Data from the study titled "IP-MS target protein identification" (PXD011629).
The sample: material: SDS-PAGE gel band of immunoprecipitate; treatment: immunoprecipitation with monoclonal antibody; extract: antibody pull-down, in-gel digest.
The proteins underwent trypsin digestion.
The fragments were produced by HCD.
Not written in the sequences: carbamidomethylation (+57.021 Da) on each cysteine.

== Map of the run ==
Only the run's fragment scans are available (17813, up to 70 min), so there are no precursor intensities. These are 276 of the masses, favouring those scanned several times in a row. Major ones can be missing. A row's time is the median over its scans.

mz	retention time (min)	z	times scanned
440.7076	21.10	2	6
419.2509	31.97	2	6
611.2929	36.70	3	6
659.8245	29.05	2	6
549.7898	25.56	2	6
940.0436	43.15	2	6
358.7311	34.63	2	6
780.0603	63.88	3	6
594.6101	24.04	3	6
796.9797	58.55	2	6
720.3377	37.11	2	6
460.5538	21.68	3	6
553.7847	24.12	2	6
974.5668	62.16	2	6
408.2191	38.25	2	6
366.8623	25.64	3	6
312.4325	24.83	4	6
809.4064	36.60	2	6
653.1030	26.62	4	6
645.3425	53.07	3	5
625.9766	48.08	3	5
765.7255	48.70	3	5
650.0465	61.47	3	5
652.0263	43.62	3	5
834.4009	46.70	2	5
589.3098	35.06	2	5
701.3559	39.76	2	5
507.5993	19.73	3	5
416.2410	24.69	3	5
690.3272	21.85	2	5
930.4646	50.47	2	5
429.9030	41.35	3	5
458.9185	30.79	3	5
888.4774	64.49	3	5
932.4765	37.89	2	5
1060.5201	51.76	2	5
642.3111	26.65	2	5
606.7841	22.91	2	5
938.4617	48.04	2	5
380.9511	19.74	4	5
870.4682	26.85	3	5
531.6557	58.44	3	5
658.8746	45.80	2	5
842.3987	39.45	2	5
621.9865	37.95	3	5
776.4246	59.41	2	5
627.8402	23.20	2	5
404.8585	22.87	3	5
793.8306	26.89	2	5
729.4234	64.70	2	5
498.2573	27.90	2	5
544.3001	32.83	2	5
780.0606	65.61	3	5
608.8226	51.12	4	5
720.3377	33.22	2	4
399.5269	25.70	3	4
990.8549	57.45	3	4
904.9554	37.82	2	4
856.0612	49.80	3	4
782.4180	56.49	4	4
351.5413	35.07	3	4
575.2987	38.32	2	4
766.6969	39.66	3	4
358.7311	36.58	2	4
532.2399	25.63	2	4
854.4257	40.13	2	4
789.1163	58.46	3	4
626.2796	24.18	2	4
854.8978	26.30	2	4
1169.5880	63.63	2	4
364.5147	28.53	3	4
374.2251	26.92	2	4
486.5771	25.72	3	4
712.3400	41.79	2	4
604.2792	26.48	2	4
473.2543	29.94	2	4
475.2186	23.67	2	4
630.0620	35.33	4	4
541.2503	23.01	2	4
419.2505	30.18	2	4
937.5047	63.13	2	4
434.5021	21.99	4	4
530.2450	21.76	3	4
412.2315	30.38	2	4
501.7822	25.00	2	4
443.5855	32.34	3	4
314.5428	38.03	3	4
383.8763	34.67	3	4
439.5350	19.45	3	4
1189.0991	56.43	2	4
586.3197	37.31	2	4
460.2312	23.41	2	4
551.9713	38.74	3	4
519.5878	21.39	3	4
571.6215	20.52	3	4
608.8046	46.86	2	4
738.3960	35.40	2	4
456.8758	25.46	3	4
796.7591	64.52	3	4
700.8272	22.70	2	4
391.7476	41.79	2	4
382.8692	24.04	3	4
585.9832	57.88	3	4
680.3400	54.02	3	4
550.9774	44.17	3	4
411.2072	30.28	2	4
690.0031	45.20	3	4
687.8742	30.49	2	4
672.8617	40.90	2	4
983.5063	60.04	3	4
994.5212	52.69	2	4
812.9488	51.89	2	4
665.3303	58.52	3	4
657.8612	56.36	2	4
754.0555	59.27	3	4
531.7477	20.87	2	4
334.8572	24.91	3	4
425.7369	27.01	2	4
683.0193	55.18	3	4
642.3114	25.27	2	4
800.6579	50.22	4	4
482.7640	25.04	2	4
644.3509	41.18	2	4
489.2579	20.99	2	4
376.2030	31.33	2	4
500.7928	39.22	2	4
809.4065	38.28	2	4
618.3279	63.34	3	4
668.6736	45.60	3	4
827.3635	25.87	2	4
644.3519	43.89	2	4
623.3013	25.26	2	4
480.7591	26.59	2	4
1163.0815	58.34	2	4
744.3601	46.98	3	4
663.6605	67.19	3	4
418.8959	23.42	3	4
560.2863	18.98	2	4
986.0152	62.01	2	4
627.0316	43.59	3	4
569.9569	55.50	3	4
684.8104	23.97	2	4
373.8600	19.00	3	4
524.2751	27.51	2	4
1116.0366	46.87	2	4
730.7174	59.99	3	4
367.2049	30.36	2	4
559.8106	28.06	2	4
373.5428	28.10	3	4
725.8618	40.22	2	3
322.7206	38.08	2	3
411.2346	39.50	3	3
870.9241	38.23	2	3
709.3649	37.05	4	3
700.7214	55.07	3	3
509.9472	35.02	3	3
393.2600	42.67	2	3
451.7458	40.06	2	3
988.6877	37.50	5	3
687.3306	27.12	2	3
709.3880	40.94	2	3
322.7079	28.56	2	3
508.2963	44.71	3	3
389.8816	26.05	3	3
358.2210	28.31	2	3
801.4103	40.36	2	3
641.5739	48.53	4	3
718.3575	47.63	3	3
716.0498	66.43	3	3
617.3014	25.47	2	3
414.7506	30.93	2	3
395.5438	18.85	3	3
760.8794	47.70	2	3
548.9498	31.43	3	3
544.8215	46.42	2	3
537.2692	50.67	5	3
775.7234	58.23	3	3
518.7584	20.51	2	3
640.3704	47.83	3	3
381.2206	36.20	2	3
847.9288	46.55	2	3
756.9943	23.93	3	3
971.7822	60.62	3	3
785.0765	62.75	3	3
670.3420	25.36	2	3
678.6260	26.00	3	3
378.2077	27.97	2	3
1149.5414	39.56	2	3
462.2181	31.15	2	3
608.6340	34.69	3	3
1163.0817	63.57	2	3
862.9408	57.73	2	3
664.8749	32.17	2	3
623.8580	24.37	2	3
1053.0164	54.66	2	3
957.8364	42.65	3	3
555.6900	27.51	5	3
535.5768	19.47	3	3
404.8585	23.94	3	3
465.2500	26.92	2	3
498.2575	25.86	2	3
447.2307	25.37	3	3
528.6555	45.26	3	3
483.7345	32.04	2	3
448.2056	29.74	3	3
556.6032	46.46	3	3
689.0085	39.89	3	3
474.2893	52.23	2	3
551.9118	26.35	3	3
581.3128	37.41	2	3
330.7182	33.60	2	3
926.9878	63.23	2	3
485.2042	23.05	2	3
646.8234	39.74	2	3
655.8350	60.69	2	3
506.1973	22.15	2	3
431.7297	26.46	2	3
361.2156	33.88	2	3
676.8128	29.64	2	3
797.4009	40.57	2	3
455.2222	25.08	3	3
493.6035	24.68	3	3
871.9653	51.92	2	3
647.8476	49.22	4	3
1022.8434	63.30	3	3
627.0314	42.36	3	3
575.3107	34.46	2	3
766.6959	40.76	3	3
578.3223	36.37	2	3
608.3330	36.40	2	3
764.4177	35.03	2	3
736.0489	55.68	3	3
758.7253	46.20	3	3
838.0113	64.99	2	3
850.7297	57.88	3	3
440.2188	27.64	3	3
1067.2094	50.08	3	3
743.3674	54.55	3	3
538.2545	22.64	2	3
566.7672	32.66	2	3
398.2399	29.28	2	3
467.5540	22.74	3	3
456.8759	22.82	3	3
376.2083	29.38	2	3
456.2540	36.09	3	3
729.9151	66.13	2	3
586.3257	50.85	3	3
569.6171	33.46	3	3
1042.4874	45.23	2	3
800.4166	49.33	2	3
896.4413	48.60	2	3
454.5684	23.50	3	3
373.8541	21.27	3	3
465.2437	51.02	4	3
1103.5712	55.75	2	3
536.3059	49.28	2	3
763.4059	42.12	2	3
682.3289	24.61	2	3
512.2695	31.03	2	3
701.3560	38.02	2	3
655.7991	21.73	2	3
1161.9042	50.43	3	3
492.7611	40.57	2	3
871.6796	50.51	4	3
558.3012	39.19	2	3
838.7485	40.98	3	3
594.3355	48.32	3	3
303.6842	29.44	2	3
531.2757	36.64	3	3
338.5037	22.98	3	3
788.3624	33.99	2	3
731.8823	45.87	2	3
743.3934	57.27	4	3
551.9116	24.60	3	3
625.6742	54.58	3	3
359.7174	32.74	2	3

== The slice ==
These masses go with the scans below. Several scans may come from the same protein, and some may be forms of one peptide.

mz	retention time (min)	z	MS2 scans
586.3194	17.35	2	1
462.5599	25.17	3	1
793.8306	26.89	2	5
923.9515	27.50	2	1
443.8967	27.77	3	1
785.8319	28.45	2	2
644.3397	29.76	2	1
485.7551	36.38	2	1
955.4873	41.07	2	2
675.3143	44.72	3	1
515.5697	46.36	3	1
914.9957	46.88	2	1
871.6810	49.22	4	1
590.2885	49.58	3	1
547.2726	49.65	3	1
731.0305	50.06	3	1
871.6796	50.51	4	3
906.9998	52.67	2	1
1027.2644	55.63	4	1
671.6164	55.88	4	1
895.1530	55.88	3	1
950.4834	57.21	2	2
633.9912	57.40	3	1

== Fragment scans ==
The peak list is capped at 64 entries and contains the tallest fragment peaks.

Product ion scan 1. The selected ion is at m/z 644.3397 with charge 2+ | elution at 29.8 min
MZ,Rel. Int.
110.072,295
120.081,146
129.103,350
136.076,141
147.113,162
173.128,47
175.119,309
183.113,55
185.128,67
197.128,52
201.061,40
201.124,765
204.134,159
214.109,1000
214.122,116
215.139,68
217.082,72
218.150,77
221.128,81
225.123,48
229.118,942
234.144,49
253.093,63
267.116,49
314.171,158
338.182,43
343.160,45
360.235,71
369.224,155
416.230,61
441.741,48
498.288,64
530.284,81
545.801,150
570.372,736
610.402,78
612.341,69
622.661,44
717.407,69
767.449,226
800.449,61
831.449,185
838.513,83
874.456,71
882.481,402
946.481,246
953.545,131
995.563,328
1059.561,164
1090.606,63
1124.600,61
Call: VELDNM[Oxidation]PLRGK
ID confidence: secure
Source protein: Non-POU domain-containing octamer-binding protein (NONO, Q15233, Homo sapiens)
Ions assigned:
229.118: b2
201.124: a2
570.372: y5
882.481: y8-CH4SO
129.103: y1-H2O
995.563: y9-CH4SO
946.481: y8
767.449: y7-CH4SO
831.449: y7
1059.561: y9
147.113: y1
204.134: y2
530.284: y9++
360.235: y3
717.407: y6
612.341: parent-CH4SO++
498.288: y9-CH4SO++
1124.600: y10-CH4SO
416.230: y7++
343.160: LDN internal

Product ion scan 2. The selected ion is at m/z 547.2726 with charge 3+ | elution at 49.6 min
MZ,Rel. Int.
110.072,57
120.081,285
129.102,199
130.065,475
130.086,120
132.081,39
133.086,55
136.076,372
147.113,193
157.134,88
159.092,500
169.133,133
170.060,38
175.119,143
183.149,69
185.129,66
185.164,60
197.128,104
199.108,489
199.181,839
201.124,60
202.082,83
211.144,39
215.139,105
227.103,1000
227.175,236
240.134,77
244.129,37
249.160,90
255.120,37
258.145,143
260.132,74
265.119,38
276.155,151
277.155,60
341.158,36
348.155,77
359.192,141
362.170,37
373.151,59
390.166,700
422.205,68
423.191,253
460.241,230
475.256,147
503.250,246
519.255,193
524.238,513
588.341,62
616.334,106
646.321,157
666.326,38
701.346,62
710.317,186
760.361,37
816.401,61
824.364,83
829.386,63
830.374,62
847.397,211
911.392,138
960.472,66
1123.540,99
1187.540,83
Call: ILPEYLSNWTM[Oxidation]EK
ID confidence: secure
Source protein: Apoptosis-inducing factor 1, mitochondrial (AIFM1, O95831, Homo sapiens)
Ions assigned:
199.181: a2
390.166: PEY internal
524.238: y4
159.092: imm(W)
136.076: imm(Y)
423.191: y3
503.250: LPEY internal
227.175: b2
460.241: y4-CH4SO
847.397: y7-CH4SO
129.102: y1-H2O
147.113: y1
710.317: y5
646.321: y5-CH4SO
276.155: y2
258.145: y2-H2O
359.192: y3-CH4SO
911.392: y7
130.086: y1-NH3
616.334: b5
1123.540: y9-CH4SO
824.364: y6
1187.540: y9
960.472: y8-CH4SO
588.341: a5
760.361: y6-CH4SO

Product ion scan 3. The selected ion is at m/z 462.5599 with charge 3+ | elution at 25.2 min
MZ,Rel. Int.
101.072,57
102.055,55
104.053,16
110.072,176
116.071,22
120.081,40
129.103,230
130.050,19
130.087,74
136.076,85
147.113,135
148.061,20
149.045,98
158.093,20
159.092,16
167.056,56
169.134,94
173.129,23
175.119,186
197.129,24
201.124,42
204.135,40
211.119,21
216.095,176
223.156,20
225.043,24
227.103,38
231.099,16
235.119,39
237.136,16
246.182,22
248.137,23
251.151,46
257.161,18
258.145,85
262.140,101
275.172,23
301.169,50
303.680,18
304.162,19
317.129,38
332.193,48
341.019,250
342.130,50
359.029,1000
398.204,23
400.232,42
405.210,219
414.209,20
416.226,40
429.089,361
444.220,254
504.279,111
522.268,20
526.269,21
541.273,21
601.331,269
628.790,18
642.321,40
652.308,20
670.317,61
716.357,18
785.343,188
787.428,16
Call: ARSEPEDPVTER
ID confidence: secure
Source protein: Chitobiosyldiphosphodolichol beta-mannosyltransferase (ALG1, Q9BT22, Homo sapiens)
Ions assigned:
601.331: y5
444.220: b4
405.210: y3
785.343: b7
175.119: y1
504.279: y4
670.317: b6
102.055: imm(E)
301.169: y5++
342.130: PED internal
642.321: a6
416.226: a4
211.119: b2-NH3
541.273: b5
158.093: b3++
652.308: b6-H2O
304.162: y2
716.357: y6

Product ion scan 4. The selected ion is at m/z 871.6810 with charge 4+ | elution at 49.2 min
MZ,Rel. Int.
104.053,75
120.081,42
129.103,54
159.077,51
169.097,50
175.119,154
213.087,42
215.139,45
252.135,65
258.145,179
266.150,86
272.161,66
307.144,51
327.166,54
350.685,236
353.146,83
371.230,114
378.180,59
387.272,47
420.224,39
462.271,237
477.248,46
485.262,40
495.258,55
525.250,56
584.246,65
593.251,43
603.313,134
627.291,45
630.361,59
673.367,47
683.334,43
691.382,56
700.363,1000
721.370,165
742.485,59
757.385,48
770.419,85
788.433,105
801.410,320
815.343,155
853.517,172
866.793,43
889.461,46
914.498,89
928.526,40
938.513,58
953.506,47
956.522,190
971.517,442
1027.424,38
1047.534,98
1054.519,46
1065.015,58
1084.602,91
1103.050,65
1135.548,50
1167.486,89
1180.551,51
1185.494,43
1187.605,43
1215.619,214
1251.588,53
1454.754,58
Call: GAMPPAPVPAGTPAPPGPATM[Oxidation]M[Oxidation]PDGTLGLTPPTTER
ID confidence: probable
Source protein: Non-POU domain-containing octamer-binding protein (NONO, Q15233, Homo sapiens)
Ions assigned:
700.363: y6
971.517: y9
801.410: y7
462.271: PPAPV internal
350.685: y6++
1215.619: b14
721.370: b8
175.119: y1
603.313: y5
1047.534: b12
1084.602: y10
914.498: y8
266.150: PPA internal
104.053: imm(M)
272.161: GTL internal
252.135: PPG internal
1454.754: y14
525.250: b6
495.258: PAGTPA internal
327.166: PAGT internal
159.077: GT internal
169.097: PA internal
953.506: y9-H2O
889.461: b10
215.139: TL internal
683.334: y6-NH3
213.087: PD internal
420.224: PAPPG internal

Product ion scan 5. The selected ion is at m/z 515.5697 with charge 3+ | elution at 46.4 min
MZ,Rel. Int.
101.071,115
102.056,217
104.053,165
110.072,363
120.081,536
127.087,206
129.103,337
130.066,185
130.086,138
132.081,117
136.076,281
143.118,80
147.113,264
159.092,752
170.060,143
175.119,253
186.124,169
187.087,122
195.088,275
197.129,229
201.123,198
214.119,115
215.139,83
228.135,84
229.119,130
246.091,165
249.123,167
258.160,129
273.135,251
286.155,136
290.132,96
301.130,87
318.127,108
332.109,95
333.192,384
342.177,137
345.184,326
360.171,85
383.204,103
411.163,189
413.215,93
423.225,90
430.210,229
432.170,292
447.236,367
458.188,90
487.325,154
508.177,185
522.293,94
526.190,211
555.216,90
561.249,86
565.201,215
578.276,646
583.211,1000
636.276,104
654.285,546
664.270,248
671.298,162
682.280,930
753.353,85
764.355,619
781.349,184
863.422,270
Call: HGTDDGVVWMNWK
ID confidence: secure
Source protein: Fibrinogen beta chain (FGB, P02675, Homo sapiens)
Ions assigned:
583.211: b6
682.280: b7
159.092: imm(W)
578.276: y4
764.355: y5
654.285: a7
333.192: y2
447.236: y3
110.072: imm(H)
129.103: y1-H2O
432.170: WMN internal
195.088: b2
863.422: y6
147.113: y1
273.135: NW-CO internal
664.270: b7-H2O
430.210: y3-NH3
565.201: b6-H2O
526.190: b5
411.163: b4
508.177: b5-H2O
781.349: b8
104.053: imm(M)
246.091: MN internal
130.086: y1-NH3
286.155: VW internal
258.160: VW-CO internal
318.127: WM internal
290.132: WM-CO internal
332.109: TDD internal
555.216: a6
301.130: NW internal
561.249: y4-NH3
753.353: a8

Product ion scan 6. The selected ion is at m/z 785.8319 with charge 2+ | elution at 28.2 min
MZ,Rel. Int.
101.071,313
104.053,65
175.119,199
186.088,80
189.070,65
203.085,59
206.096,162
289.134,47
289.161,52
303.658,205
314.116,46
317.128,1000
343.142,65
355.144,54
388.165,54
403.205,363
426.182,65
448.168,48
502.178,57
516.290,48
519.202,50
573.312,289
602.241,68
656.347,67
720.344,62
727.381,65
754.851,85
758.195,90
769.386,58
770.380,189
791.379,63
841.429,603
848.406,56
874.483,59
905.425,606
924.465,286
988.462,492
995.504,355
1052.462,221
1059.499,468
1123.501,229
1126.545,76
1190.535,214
Call: MGQMAM[Oxidation]GGAM[Oxidation]GINNR
ID confidence: secure
Source protein: Non-POU domain-containing octamer-binding protein (NONO, Q15233, Homo sapiens)
Ions assigned:
317.128: b3
905.425: y9
841.429: y9-CH4SO
988.462: y10-CH4SO
1059.499: y11-CH4SO
403.205: y3
101.071: imm(Q)
573.312: y5
1123.501: y11
1052.462: y10
1190.535: y12-CH4SO
175.119: y1
186.088: GQ internal
602.241: b6-CH4SO
656.347: y6-CH4SO
189.070: b2
727.381: y7-CH4SO
104.053: imm(M)
791.379: y7
720.344: y6
203.085: MA internal
502.178: b5-NH3
848.406: y8
388.165: GQMA internal
289.161: y2
519.202: b5
448.168: b4
516.290: y4
289.134: a3

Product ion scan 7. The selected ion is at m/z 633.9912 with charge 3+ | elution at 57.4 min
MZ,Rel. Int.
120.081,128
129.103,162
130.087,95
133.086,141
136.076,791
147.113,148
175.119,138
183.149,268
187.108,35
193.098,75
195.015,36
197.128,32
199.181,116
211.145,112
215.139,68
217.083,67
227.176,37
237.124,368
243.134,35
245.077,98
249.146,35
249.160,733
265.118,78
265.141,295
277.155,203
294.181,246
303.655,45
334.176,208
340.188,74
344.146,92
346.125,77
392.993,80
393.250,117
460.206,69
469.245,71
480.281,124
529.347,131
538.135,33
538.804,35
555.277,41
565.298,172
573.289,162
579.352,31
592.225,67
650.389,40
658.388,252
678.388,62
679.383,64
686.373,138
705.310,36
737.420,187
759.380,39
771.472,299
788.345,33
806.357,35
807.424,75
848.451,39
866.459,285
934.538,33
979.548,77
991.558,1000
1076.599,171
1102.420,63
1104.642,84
Call: TYTDELTPIESAVSVFK
ID confidence: secure
Source protein: NADH dehydrogenase [ubiquinone] iron-sulfur protein 3, mitochondrial (NDUFS3, O75489, Homo sapiens)
Ions assigned:
136.076: imm(Y)
237.124: a2
866.459: y8
294.181: y2
277.155: y2-NH3
737.420: y7
1076.599: y10
129.103: y1-H2O
147.113: y1
120.081: imm(F)
480.281: y4
393.250: y3
130.087: y1-NH3
265.118: b2
979.548: y9
346.125: TDE internal
340.188: PIE internal
592.225: b5-H2O
650.389: y6
848.451: y8-H2O
705.310: b6-H2O
538.804: y10++
806.357: b7-H2O
197.128: y3++
579.352: y5
Probably co-isolated: YLGYLEQLLR/2 at m/z 634.36, with y1 175.119, b3 334.176, y4 529.347, y5 658.388, y6 771.472, y7 934.538, y8 991.558, y9 1104.642

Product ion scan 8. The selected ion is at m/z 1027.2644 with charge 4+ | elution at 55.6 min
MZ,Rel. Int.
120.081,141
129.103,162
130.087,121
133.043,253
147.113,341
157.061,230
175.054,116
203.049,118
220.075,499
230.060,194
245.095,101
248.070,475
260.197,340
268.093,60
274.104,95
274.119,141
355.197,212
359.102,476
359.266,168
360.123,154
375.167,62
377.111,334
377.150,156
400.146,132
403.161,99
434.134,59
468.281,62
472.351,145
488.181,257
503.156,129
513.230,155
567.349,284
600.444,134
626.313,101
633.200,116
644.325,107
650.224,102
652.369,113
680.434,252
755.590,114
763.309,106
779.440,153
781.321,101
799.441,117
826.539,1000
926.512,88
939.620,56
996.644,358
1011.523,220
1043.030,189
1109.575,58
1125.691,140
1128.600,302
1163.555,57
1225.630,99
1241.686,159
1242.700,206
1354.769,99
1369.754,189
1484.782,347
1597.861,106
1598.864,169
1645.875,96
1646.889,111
Call: CSEGSFLLTTFPRPVTVEPM[Oxidation]DQLDDEEGLPEKLVIK
ID confidence: probable
Source protein: Non-POU domain-containing octamer-binding protein (NONO, Q15233, Homo sapiens)
Ions assigned:
826.539: y7
220.075: a2
359.102: b3-H2O
248.070: b2
996.644: y9
1484.782: y13
147.113: y1
260.197: y2
377.111: b3
567.349: PEKLV internal
488.181: PM[Oxidation]DQ internal
133.043: a1
680.434: PEKLVI internal
355.197: PEK internal
230.060: b2-H2O
1043.030: y18++
1369.754: y12
1598.864: y14 isotope
359.266: y3
129.103: y1-H2O
360.123: PM[Oxidation]D internal
472.351: y4
120.081: imm(F)
1125.691: y10
600.444: y5
503.156: b5-H2O
130.087: y1-NH3
799.441: y14++
1597.861: y14
763.309: b7-H2O
650.224: b6-H2O
781.321: b7
245.095: PM[Oxidation] internal
274.104: SEG internal
468.281: LPEK internal
434.134: b4
939.620: y8

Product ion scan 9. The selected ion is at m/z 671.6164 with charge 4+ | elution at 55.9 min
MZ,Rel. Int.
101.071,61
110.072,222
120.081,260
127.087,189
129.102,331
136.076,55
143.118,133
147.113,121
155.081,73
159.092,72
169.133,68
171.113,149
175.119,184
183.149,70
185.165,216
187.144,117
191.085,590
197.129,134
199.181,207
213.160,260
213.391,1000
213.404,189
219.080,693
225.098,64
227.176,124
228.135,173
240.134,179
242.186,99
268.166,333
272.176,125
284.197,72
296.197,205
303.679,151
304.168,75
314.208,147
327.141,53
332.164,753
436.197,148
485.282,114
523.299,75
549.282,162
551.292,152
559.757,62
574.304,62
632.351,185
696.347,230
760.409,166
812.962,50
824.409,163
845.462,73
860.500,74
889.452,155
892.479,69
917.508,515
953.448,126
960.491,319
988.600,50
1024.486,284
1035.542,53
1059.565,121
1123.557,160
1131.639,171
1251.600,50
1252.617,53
Call: M[Oxidation]ALIGLGVSHPVLKQVAEQFLNM[Oxidation]R
ID confidence: probable
Source protein: Cytochrome b-c1 complex subunit 2, mitochondrial (UQCRC2, P22695, Homo sapiens)
Ions assigned:
332.164: b3
219.080: b2
191.085: a2
268.166: b3-CH4SO
960.491: y8-CH4SO
1024.486: y8
120.081: imm(F)
696.347: y5
110.072: imm(H)
632.351: y5-CH4SO
175.119: y1
228.135: GLG internal
760.409: y6-CH4SO
824.409: y6
549.282: y4
1123.557: y9
889.452: y7-CH4SO
436.197: y3
953.448: y7
1059.565: b20-NH3++
485.282: y4-CH4SO
304.168: a3
155.081: b2-CH4SO
284.197: LIG internal
101.071: imm(Q)

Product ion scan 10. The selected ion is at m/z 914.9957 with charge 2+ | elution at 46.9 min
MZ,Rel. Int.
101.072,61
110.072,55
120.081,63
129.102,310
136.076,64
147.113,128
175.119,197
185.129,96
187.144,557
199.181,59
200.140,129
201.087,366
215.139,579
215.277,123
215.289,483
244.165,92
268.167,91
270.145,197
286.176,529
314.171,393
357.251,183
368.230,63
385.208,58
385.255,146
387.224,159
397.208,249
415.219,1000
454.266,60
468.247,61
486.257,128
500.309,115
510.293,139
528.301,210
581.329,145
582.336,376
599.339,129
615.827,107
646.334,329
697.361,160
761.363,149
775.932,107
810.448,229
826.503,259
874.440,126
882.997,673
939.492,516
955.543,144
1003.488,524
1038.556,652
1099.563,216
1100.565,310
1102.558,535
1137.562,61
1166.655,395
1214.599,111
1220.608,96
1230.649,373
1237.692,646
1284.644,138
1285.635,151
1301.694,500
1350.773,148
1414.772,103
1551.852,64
Call: TLAEIAKVELDNM[Oxidation]PLR
ID confidence: secure
Source protein: Non-POU domain-containing octamer-binding protein (NONO, Q15233, Homo sapiens)
Ions assigned:
415.219: b4
882.997: parent-CH4SO++
1038.556: y9-CH4SO
1237.692: y11-CH4SO
215.139: b2
187.144: a2
1102.558: y9
286.176: b3
1003.488: y8
939.492: y8-CH4SO
1301.694: y11
1166.655: y10-CH4SO
314.171: LAE internal
582.336: y5-CH4SO
1230.649: y10
201.087: AE internal
646.334: y5
826.503: b8
397.208: b4-H2O
810.448: y7-CH4SO
528.301: b5
175.119: y1
697.361: y6-CH4SO
387.224: a4
761.363: y6
1350.773: y12-CH4SO
385.255: y3
581.329: b6-H2O
955.543: b9
510.293: b5-H2O
599.339: b6
200.140: AK internal
874.440: y7
500.309: a5
615.827: y10++
1414.772: y12
185.129: LA internal
268.167: b3-H2O
368.230: y3-NH3
385.208: AEIA internal

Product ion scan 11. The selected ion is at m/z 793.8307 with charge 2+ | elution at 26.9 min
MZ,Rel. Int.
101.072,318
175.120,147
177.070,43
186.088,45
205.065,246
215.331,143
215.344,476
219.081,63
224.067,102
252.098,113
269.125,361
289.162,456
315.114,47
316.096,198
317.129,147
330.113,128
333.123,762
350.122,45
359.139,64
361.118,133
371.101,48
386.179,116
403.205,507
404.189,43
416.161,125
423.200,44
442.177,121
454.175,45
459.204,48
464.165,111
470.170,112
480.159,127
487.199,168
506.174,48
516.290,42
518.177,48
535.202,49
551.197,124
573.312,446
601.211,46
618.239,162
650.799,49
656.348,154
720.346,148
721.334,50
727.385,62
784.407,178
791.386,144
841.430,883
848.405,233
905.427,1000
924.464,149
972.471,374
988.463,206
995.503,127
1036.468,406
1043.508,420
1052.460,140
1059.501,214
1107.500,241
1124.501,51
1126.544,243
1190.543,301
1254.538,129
Relative to scan 6, this peptide measures about 16.00 Da heavier. Shared peaks include that scan's y2, y3, y4, y5, y6, y7, y8 and y9.
Call: MGQM[Dioxidation]AMGGAM[Oxidation]GINNR
ID confidence: probable
Source protein: Non-POU domain-containing octamer-binding protein (NONO, Q15233, Homo sapiens)
Ions assigned:
905.427: y9
841.430: y9-CH4SO
333.123: GGAM[Oxidation] internal
403.205: y3
289.162: y2
573.312: y5
1043.508: y11-CH4SO
1036.468: y10
972.471: y10-CH4SO
101.072: imm(Q)
1107.500: y11
848.405: y8
784.407: y8-CH4SO
656.348: y6-CH4SO
720.346: y6
175.120: y1
317.129: b3
791.386: y7
480.159: b4
551.197: b5
386.179: y3-NH3
727.385: y7-CH4SO
186.088: GGA internal
516.290: y4

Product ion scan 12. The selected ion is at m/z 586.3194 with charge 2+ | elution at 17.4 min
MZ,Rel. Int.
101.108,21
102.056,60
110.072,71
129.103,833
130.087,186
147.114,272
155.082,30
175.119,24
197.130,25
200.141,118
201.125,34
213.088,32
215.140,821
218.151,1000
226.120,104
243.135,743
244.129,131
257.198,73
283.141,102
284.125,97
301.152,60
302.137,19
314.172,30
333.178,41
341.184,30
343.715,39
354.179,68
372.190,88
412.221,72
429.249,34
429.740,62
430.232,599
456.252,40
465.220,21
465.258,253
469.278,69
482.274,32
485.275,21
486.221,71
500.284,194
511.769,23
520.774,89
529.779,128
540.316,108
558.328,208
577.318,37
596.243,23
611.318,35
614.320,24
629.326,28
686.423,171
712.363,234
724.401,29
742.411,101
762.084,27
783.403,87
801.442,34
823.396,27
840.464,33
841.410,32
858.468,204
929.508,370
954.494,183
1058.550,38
Call: LEAGDKKPDAK
ID confidence: secure
Source protein: NADH dehydrogenase [ubiquinone] iron-sulfur protein 3, mitochondrial (NDUFS3, O75489, Homo sapiens)
Ions assigned:
218.151: y2
129.103: y1-H2O
215.140: a2
243.135: b2
430.232: y4
929.508: y9
147.114: y1
465.258: y9++
558.328: y5
858.468: y8
130.087: y1-NH3
954.494: b9
686.423: y6
244.129: DK internal
529.779: y10++
200.141: y2-H2O
540.316: y5-H2O
742.411: b7
284.125: PDA internal
520.774: y10-H2O++
372.190: AGDK internal
257.198: KK internal
412.221: y4-H2O
486.221: b5
469.278: DKKP internal
429.740: y8++
102.056: imm(E)
301.152: GDK internal
333.178: y3
456.252: y9-H2O++
343.715: y6++
1058.550: y10
577.318: parent-H2O++
201.125: y2-NH3
429.249: GDKK internal
801.442: y7
840.464: y8-H2O
213.088: PD internal
314.172: b3
341.184: KPD internal
724.401: b7-H2O
614.320: b6
101.108: imm(K)

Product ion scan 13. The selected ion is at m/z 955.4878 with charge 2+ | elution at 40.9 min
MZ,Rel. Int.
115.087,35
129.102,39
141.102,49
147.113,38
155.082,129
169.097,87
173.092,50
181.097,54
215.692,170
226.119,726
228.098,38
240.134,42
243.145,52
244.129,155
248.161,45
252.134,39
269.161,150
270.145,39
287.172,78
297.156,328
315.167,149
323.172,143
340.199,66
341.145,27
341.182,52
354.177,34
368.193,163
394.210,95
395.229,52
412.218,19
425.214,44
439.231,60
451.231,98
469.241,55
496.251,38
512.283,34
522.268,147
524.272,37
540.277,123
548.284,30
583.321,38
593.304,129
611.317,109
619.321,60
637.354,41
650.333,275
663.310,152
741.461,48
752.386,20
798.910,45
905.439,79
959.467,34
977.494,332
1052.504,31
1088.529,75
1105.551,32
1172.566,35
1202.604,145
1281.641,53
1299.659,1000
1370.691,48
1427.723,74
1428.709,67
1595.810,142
Call: ATAAPAGAPPQPQDLEFTK
ID confidence: secure
Source protein: Cytochrome b-c1 complex subunit 2, mitochondrial (UQCRC2, P22695, Homo sapiens)
Ions assigned:
1299.659: y11
226.119: b3-H2O
977.494: y8
297.156: b4-H2O
650.333: y11++
244.129: b3
663.310: PPQPQD internal
315.167: b4
522.268: b7-H2O
1202.604: y10
323.172: PPQ internal
1595.810: y15
155.082: b2-H2O
593.304: b8-H2O
540.277: b7
611.317: b8
451.231: PQPQ internal
394.210: b5-H2O
169.097: AP internal
287.172: a4
1088.529: y9-NH3
1427.723: y13
1281.641: y11-H2O
395.229: y3
341.182: TAAP internal
173.092: b2
141.102: AP-CO internal
1370.691: y12
248.161: y2
240.134: AAP internal
637.354: y5
129.102: y1-H2O
147.113: y1
583.321: a8
524.272: y4
512.283: a7
354.177: QPQ internal
1105.551: y9
548.284: PPQPQ internal
341.145: PQD internal
752.386: y6
412.218: b5

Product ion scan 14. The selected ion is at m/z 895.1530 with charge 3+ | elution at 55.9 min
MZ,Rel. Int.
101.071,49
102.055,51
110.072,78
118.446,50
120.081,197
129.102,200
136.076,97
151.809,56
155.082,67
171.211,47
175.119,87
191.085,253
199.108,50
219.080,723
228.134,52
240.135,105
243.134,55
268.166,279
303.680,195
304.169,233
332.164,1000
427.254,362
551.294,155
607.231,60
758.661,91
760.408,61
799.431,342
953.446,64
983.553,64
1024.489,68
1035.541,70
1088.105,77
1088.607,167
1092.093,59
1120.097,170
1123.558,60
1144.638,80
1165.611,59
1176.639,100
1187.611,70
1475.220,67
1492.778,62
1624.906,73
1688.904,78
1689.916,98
Same neutral mass as scan 9, at another charge and at about the same time. Shared peaks include that scan's b2, b3, y1, y7, y8 and y9.
Call: M[Oxidation]ALIGLGVSHPVLKQVAEQFLNM[Oxidation]R
ID confidence: probable
Source protein: Cytochrome b-c1 complex subunit 2, mitochondrial (UQCRC2, P22695, Homo sapiens)
Ions assigned:
332.164: b3
219.080: b2
268.166: b3-CH4SO
191.085: a2
304.169: a3
120.081: imm(F)
1120.097: y20++
1088.607: y20-CH4SO++ isotope
1176.639: y21++
1689.916: y14 isotope
175.119: y1
1144.638: y21-CH4SO++
1688.904: y14
110.072: imm(H)
1088.105: y20-CH4SO++
1624.906: y14-CH4SO
1187.611: y10-CH4SO
1024.489: y8
155.082: b2-CH4SO
953.446: y7
1492.778: y12
760.408: y6-CH4SO
1123.558: y9
228.134: QV internal
102.055: imm(E)
101.071: imm(Q)

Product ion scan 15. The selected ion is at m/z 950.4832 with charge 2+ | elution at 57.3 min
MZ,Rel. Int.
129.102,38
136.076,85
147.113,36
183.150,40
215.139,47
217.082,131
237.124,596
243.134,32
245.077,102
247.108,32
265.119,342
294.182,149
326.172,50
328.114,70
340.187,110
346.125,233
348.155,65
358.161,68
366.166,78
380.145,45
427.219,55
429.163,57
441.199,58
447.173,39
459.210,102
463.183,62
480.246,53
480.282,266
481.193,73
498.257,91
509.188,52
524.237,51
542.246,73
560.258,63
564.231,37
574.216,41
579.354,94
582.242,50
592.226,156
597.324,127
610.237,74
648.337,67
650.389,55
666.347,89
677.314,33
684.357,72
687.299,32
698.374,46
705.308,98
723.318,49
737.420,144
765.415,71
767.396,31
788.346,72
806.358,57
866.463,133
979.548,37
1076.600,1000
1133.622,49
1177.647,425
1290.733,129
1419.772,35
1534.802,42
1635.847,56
The same neutral mass as scan 7, at another charge and at about the same time. Recurring here: that scan's y2, y4, y5, y6, y7, y8, y9 and y10.
Call: TYTDELTPIESAVSVFK
ID confidence: secure
Source protein: NADH dehydrogenase [ubiquinone] iron-sulfur protein 3, mitochondrial (NDUFS3, O75489, Homo sapiens)
Ions assigned:
1076.600: y10
237.124: a2
1177.647: y11
265.119: b2
480.282: y4
346.125: TDE internal
592.226: b5-H2O
294.182: y2
737.420: y7
866.463: y8
217.082: TD internal
1290.733: y12
597.324: PIESAV internal
340.187: PIE internal
459.210: TDEL internal
245.077: DE internal
705.308: b6-H2O
579.354: y5
498.257: PIESA internal
136.076: imm(Y)
366.166: b3
610.237: b5
481.193: b4
328.114: TDE-H2O internal
358.161: DEL internal
348.155: b3-H2O
463.183: b4-H2O
806.358: b7-H2O
1635.847: y15
650.389: y6
427.219: PIES internal
509.188: YTDE internal
582.242: a5
723.318: b6
215.139: LT internal
380.145: YTD internal
1534.802: y14
129.102: y1-H2O
979.548: y9
147.113: y1
1419.772: y13
243.134: EL internal
247.108: b2-H2O

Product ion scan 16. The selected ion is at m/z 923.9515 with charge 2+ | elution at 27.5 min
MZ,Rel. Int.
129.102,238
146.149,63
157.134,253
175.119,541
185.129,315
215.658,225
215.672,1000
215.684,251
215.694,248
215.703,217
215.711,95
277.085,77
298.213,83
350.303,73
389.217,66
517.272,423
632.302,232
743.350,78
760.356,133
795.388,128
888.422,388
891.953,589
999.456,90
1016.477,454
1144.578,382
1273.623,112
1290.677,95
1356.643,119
Call: ALIEM[Oxidation]EKQQQDQVDR
ID confidence: secure
Source protein: Non-POU domain-containing octamer-binding protein (NONO, Q15233, Homo sapiens)
Ions assigned:
891.953: parent-CH4SO++
175.119: y1
1016.477: y8
517.272: y4
888.422: y7
1144.578: y9
185.129: b2
157.134: a2
632.302: y5
760.356: y6
1273.623: y10
999.456: y8-NH3
298.213: b3
277.085: EM[Oxidation] internal
389.217: y3

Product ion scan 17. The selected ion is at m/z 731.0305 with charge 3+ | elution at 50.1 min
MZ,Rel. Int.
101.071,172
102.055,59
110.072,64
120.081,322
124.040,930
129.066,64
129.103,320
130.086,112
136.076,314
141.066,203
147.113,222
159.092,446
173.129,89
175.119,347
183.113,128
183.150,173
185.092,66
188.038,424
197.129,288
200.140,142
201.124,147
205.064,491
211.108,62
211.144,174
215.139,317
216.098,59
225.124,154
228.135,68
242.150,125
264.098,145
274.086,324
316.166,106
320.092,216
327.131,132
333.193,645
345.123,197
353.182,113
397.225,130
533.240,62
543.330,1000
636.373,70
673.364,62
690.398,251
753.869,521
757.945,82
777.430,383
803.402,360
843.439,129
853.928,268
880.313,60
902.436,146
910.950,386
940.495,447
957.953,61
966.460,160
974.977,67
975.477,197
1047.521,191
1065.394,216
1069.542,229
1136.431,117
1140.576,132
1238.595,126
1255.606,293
Call: ELQNTVSQLLESEGW[Dioxidation]NRR
ID confidence: outside chance
Source protein: tRNA methyltransferase 10 homolog C (TRMT10C, Q7L0Y3, Homo sapiens), if the peptide is right
Ions assigned:
753.869: y12++
159.092: imm(W)
910.950: y15++
803.402: y13++
175.119: y1
215.139: a2
853.928: y14++
101.071: imm(Q)
966.460: y16-NH3++
225.124: b2-H2O
902.436: y15-NH3++
353.182: b3-H2O
974.977: y16++
533.240: y8++
102.055: a1

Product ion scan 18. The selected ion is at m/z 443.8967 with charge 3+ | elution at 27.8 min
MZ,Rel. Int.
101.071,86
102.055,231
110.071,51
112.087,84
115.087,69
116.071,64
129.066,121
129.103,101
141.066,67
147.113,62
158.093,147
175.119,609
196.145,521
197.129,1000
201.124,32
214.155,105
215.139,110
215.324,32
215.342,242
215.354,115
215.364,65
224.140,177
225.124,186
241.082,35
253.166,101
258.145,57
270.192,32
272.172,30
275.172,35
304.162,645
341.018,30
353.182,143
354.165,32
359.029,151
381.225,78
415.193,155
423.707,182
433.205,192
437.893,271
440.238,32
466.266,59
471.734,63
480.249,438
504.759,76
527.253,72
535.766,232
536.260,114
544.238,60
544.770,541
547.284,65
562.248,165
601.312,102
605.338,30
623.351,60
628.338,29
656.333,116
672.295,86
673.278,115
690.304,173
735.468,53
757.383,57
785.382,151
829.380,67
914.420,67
Call: QLELRQEEER
ID confidence: secure
Source protein: Non-POU domain-containing octamer-binding protein (NONO, Q15233, Homo sapiens)
Ions assigned:
304.162: y2
175.119: y1
544.770: y8++
480.249: y7++
437.893: parent-H2O+++
535.766: y8-H2O++
102.055: imm(E)
433.205: y3
225.124: b2-NH3
423.707: y6++
224.140: b2-H2O
690.304: y5
562.248: y4
415.193: y3-H2O
158.093: y1-NH3
353.182: b3-H2O
673.278: y5-NH3
536.260: y8-NH3++
214.155: a2
601.312: y9++
672.295: y5-H2O
101.071: a1
112.087: imm(R-NH3)
504.759: b8-H2O++
829.380: y6-NH3
471.734: y7-NH3++
623.351: b5-NH3
544.238: y4-H2O
466.266: b4-H2O
270.192: LR internal
440.238: b7-H2O++
354.165: b3-NH3

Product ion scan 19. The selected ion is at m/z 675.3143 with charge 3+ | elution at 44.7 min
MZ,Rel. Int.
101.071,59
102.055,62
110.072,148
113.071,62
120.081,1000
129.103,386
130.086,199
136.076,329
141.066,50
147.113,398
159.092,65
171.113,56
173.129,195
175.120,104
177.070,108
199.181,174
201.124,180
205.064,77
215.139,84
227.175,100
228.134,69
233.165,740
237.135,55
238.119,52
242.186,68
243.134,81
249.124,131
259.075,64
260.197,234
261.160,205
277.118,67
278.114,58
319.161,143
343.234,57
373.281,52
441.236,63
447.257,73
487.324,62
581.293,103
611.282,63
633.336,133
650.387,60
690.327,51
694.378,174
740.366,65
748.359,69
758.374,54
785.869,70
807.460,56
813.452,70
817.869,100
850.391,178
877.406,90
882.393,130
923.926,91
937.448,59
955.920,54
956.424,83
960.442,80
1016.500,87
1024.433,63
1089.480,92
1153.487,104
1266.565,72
Call: LFECDRDQM[Oxidation]YYNLLK
ID confidence: favoured
Ions assigned:
120.081: imm(F)
233.165: a2
147.113: y1
129.103: y1-H2O
136.076: imm(Y)
260.197: y2
261.160: b2
130.086: y1-NH3
850.391: y13-CH4SO++
199.181: LL-CO internal
249.124: FE-CO internal
882.393: y13++
227.175: LL internal
817.869: y12++
923.926: y14-CH4SO++
956.424: y14++ isotope
785.869: y12-CH4SO++
813.452: y6
228.134: NL internal
242.186: y2-H2O
277.118: FE internal
102.055: imm(E)
487.324: y4
650.387: y5
101.071: imm(Q)
278.114: YN internal
955.920: y14++
373.281: y3

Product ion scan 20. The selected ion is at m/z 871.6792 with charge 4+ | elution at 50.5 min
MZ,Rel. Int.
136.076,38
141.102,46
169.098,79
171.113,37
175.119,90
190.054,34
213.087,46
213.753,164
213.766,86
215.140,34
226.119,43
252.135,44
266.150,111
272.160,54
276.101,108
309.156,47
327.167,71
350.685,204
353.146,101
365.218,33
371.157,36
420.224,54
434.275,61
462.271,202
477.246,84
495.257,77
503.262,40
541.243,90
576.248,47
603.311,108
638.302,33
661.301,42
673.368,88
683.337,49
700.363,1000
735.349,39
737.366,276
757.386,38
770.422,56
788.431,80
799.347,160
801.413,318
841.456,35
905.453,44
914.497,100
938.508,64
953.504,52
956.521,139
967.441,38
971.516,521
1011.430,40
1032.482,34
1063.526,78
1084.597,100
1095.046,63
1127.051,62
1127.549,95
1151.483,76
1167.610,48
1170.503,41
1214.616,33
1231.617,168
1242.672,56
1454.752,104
Call: GAM[Oxidation]PPAPVPAGTPAPPGPATMM[Oxidation]PDGTLGLTPPTTER
ID confidence: uncertain
Close rivals: GAM[Oxidation]PPAPVPAGTPAPPGPATM[Oxidation]MPDGTLGLTPPTTER - uncertain
Source protein: Non-POU domain-containing octamer-binding protein (NONO, Q15233, Homo sapiens)
Ions assigned (best match):
700.363: y6
971.516: y9
801.413: y7
737.366: b8
350.685: y6++
462.271: PPAPV internal
1231.617: b14
266.150: PPA internal
603.311: y5
276.101: b3
1454.752: y14
914.497: y8
1084.597: y10
1127.549: y22++ isotope
175.119: y1
541.243: b6
673.368: b8-CH4SO
477.246: b6-CH4SO
169.098: PA internal
1063.526: b12
495.257: PAGTPA internal
327.167: PAGT internal
1095.046: y22-CH4SO++
1127.051: y22++
1242.672: y12
770.422: b9-CH4SO
272.160: GTL internal
420.224: PAPPG internal
953.504: y9-H2O
683.337: y6-NH3
309.156: b4-CH4SO
141.102: PA-CO internal
213.087: PD internal
905.453: b10
252.135: PPG internal
226.119: PAG internal
171.113: LG internal
371.157: PDGT internal
841.456: b10-CH4SO
215.140: TL internal
638.302: b7
365.218: PAPV internal

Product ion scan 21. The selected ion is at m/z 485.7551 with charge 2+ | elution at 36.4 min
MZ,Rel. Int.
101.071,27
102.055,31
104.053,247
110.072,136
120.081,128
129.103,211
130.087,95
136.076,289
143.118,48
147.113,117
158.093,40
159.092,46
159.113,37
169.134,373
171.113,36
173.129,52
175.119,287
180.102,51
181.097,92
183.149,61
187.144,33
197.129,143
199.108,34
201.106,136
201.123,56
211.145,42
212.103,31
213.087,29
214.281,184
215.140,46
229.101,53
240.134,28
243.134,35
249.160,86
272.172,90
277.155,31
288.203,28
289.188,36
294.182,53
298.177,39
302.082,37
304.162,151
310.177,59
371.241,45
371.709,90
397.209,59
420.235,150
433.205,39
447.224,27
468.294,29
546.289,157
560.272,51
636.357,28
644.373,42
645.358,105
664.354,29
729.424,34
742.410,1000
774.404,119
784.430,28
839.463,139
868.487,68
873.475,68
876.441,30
Call: MPPVLEER
ID confidence: secure
Source protein: Small ribosomal subunit protein mS22 (MRPS22, P82650, Homo sapiens)
Ions assigned:
742.410: y6
169.134: PV-CO internal
175.119: y1
104.053: imm(M)
546.289: y4
304.162: y2
420.235: y7++
197.129: PV internal
839.463: y7
201.106: a2
645.358: y5
371.709: y6++
294.182: PPV internal
229.101: b2
215.140: LE-CO internal
158.093: y1-NH3
433.205: y3
243.134: LE internal
102.055: imm(E)

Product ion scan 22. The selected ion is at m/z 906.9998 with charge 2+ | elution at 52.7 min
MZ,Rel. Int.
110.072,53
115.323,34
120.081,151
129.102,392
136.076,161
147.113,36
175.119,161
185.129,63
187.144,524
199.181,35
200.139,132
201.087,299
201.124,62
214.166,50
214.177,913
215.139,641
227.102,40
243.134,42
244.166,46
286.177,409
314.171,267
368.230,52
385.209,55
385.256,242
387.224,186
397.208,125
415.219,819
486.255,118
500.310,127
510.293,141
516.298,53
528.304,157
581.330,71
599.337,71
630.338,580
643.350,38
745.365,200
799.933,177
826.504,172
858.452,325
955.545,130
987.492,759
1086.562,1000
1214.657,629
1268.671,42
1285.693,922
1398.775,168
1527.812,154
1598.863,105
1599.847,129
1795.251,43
Against scan 10, this peptide measures about 15.99 Da lighter. Shared peaks include scan 10's b3, b4, b5, b6, b8, b9, y1 and y3. Shifted by that mass: that scan's y5 to 630.338, y6 to 745.365, y7 to 858.452, y8 to 987.492, y9 to 1086.562.
Call: TLAEIAKVELDNMPLR
ID confidence: secure
Source protein: Non-POU domain-containing octamer-binding protein (NONO, Q15233, Homo sapiens)
Ions assigned:
1086.562: y9
1285.693: y11
415.219: b4
987.492: y8
215.139: b2
1214.657: y10
630.338: y5
187.144: a2
286.177: b3
858.452: y7
201.087: AE internal
314.171: LAE internal
385.256: y3
745.365: y6
387.224: a4
799.933: y14++
826.504: b8
1398.775: y12
175.119: y1
528.304: b5
1527.812: y13
510.293: b5-H2O
200.139: AK internal
955.545: b9
500.310: a5
397.208: b4-H2O
1598.863: y14
581.330: b6-H2O
599.337: b6
185.129: LA internal
385.209: AEIA internal
516.298: y4
368.230: y3-NH3
243.134: EI internal
1268.671: y11-NH3
643.350: y11++

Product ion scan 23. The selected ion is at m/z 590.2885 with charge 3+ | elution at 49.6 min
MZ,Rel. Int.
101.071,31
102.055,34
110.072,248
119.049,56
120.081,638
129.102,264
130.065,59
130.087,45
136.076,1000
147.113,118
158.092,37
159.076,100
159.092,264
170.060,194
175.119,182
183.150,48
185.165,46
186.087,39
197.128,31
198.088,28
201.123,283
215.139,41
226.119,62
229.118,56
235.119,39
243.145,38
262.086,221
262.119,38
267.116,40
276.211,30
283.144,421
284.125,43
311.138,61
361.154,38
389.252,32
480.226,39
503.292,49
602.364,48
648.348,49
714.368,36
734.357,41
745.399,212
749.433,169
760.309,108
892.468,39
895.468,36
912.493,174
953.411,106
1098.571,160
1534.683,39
Call: YFGGM[Oxidation]VWYFVNNKK
ID confidence: secure
Source protein: Small ribosomal subunit protein mS22 (MRPS22, P82650, Homo sapiens)
Ions assigned:
136.076: imm(Y)
120.081: imm(F)
283.144: a2
129.102: y1-H2O
159.092: imm(W)
262.086: GGM[Oxidation] internal
912.493: y7
749.433: y6
1098.571: y8
147.113: y1
311.138: b2
503.292: y4
602.364: y5
130.087: y1-NH3
361.154: GGM[Oxidation]V internal
262.119: FGG internal
243.145: NK internal
895.468: y7-NH3
389.252: y3

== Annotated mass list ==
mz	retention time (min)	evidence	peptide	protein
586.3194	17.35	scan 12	LEAGDKKPDAK	NDUFS3
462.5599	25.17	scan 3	ARSEPEDPVTER	ALG1
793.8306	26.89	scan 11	MGQM[Dioxidation]AMGGAM[Oxidation]GINNR	NONO
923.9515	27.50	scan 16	ALIEM[Oxidation]EKQQQDQVDR	NONO
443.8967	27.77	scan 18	QLELRQEEER	NONO
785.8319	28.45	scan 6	MGQMAM[Oxidation]GGAM[Oxidation]GINNR	NONO
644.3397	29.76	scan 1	VELDNM[Oxidation]PLRGK	NONO
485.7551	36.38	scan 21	MPPVLEER	MRPS22
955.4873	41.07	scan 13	ATAAPAGAPPQPQDLEFTK	UQCRC2
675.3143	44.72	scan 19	LFECDRDQM[Oxidation]YYNLLK (uncertain)	-
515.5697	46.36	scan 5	HGTDDGVVWMNWK	FGB
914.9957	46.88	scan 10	TLAEIAKVELDNM[Oxidation]PLR	NONO
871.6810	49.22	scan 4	GAMPPAPVPAGTPAPPGPATM[Oxidation]M[Oxidation]PDGTLGLTPPTTER	NONO
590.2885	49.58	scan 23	YFGGM[Oxidation]VWYFVNNKK	MRPS22
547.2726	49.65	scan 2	ILPEYLSNWTM[Oxidation]EK	AIFM1
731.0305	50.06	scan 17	ELQNTVSQLLESEGW[Dioxidation]NRR (only a guess)	TRMT10C, if the peptide is right
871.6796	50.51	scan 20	GAM[Oxidation]PPAPVPAGTPAPPGPATMM[Oxidation]PDGTLGLTPPTTER (site uncertain)	NONO
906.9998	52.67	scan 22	TLAEIAKVELDNMPLR	NONO
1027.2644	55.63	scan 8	CSEGSFLLTTFPRPVTVEPM[Oxidation]DQLDDEEGLPEKLVIK	NONO
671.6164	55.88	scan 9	M[Oxidation]ALIGLGVSHPVLKQVAEQFLNM[Oxidation]R	UQCRC2
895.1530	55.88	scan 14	M[Oxidation]ALIGLGVSHPVLKQVAEQFLNM[Oxidation]R	UQCRC2
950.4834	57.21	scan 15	TYTDELTPIESAVSVFK	NDUFS3
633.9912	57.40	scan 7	TYTDELTPIESAVSVFK	NDUFS3

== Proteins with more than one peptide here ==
- Scans 1, 4, 6, 8, 10, 11, 16, 18, 20 and 22: 7 peptides of Non-POU domain-containing octamer-binding protein (NONO, Q15233, Homo sapiens). These scans cover residues 120-137, 208-243, 273-287, 339-348 and 384-434 of its 471 residues.
- Scans 7, 12 and 15: 2 peptides of NADH dehydrogenase [ubiquinone] iron-sulfur protein 3, mitochondrial (NDUFS3, O75489, Homo sapiens). These scans cover residues 145-161 and 254-264 of its 264 residues.
- Scans 9, 13 and 14: 2 peptides of Cytochrome b-c1 complex subunit 2, mitochondrial (UQCRC2, P22695, Homo sapiens). These scans cover residues 24-42 and 218-241 of its 453 residues.
- Scans 21 and 23: 2 peptides of Small ribosomal subunit protein mS22 (MRPS22, P82650, Homo sapiens). These scans cover residues 128-135 and 267-280 of its 360 residues.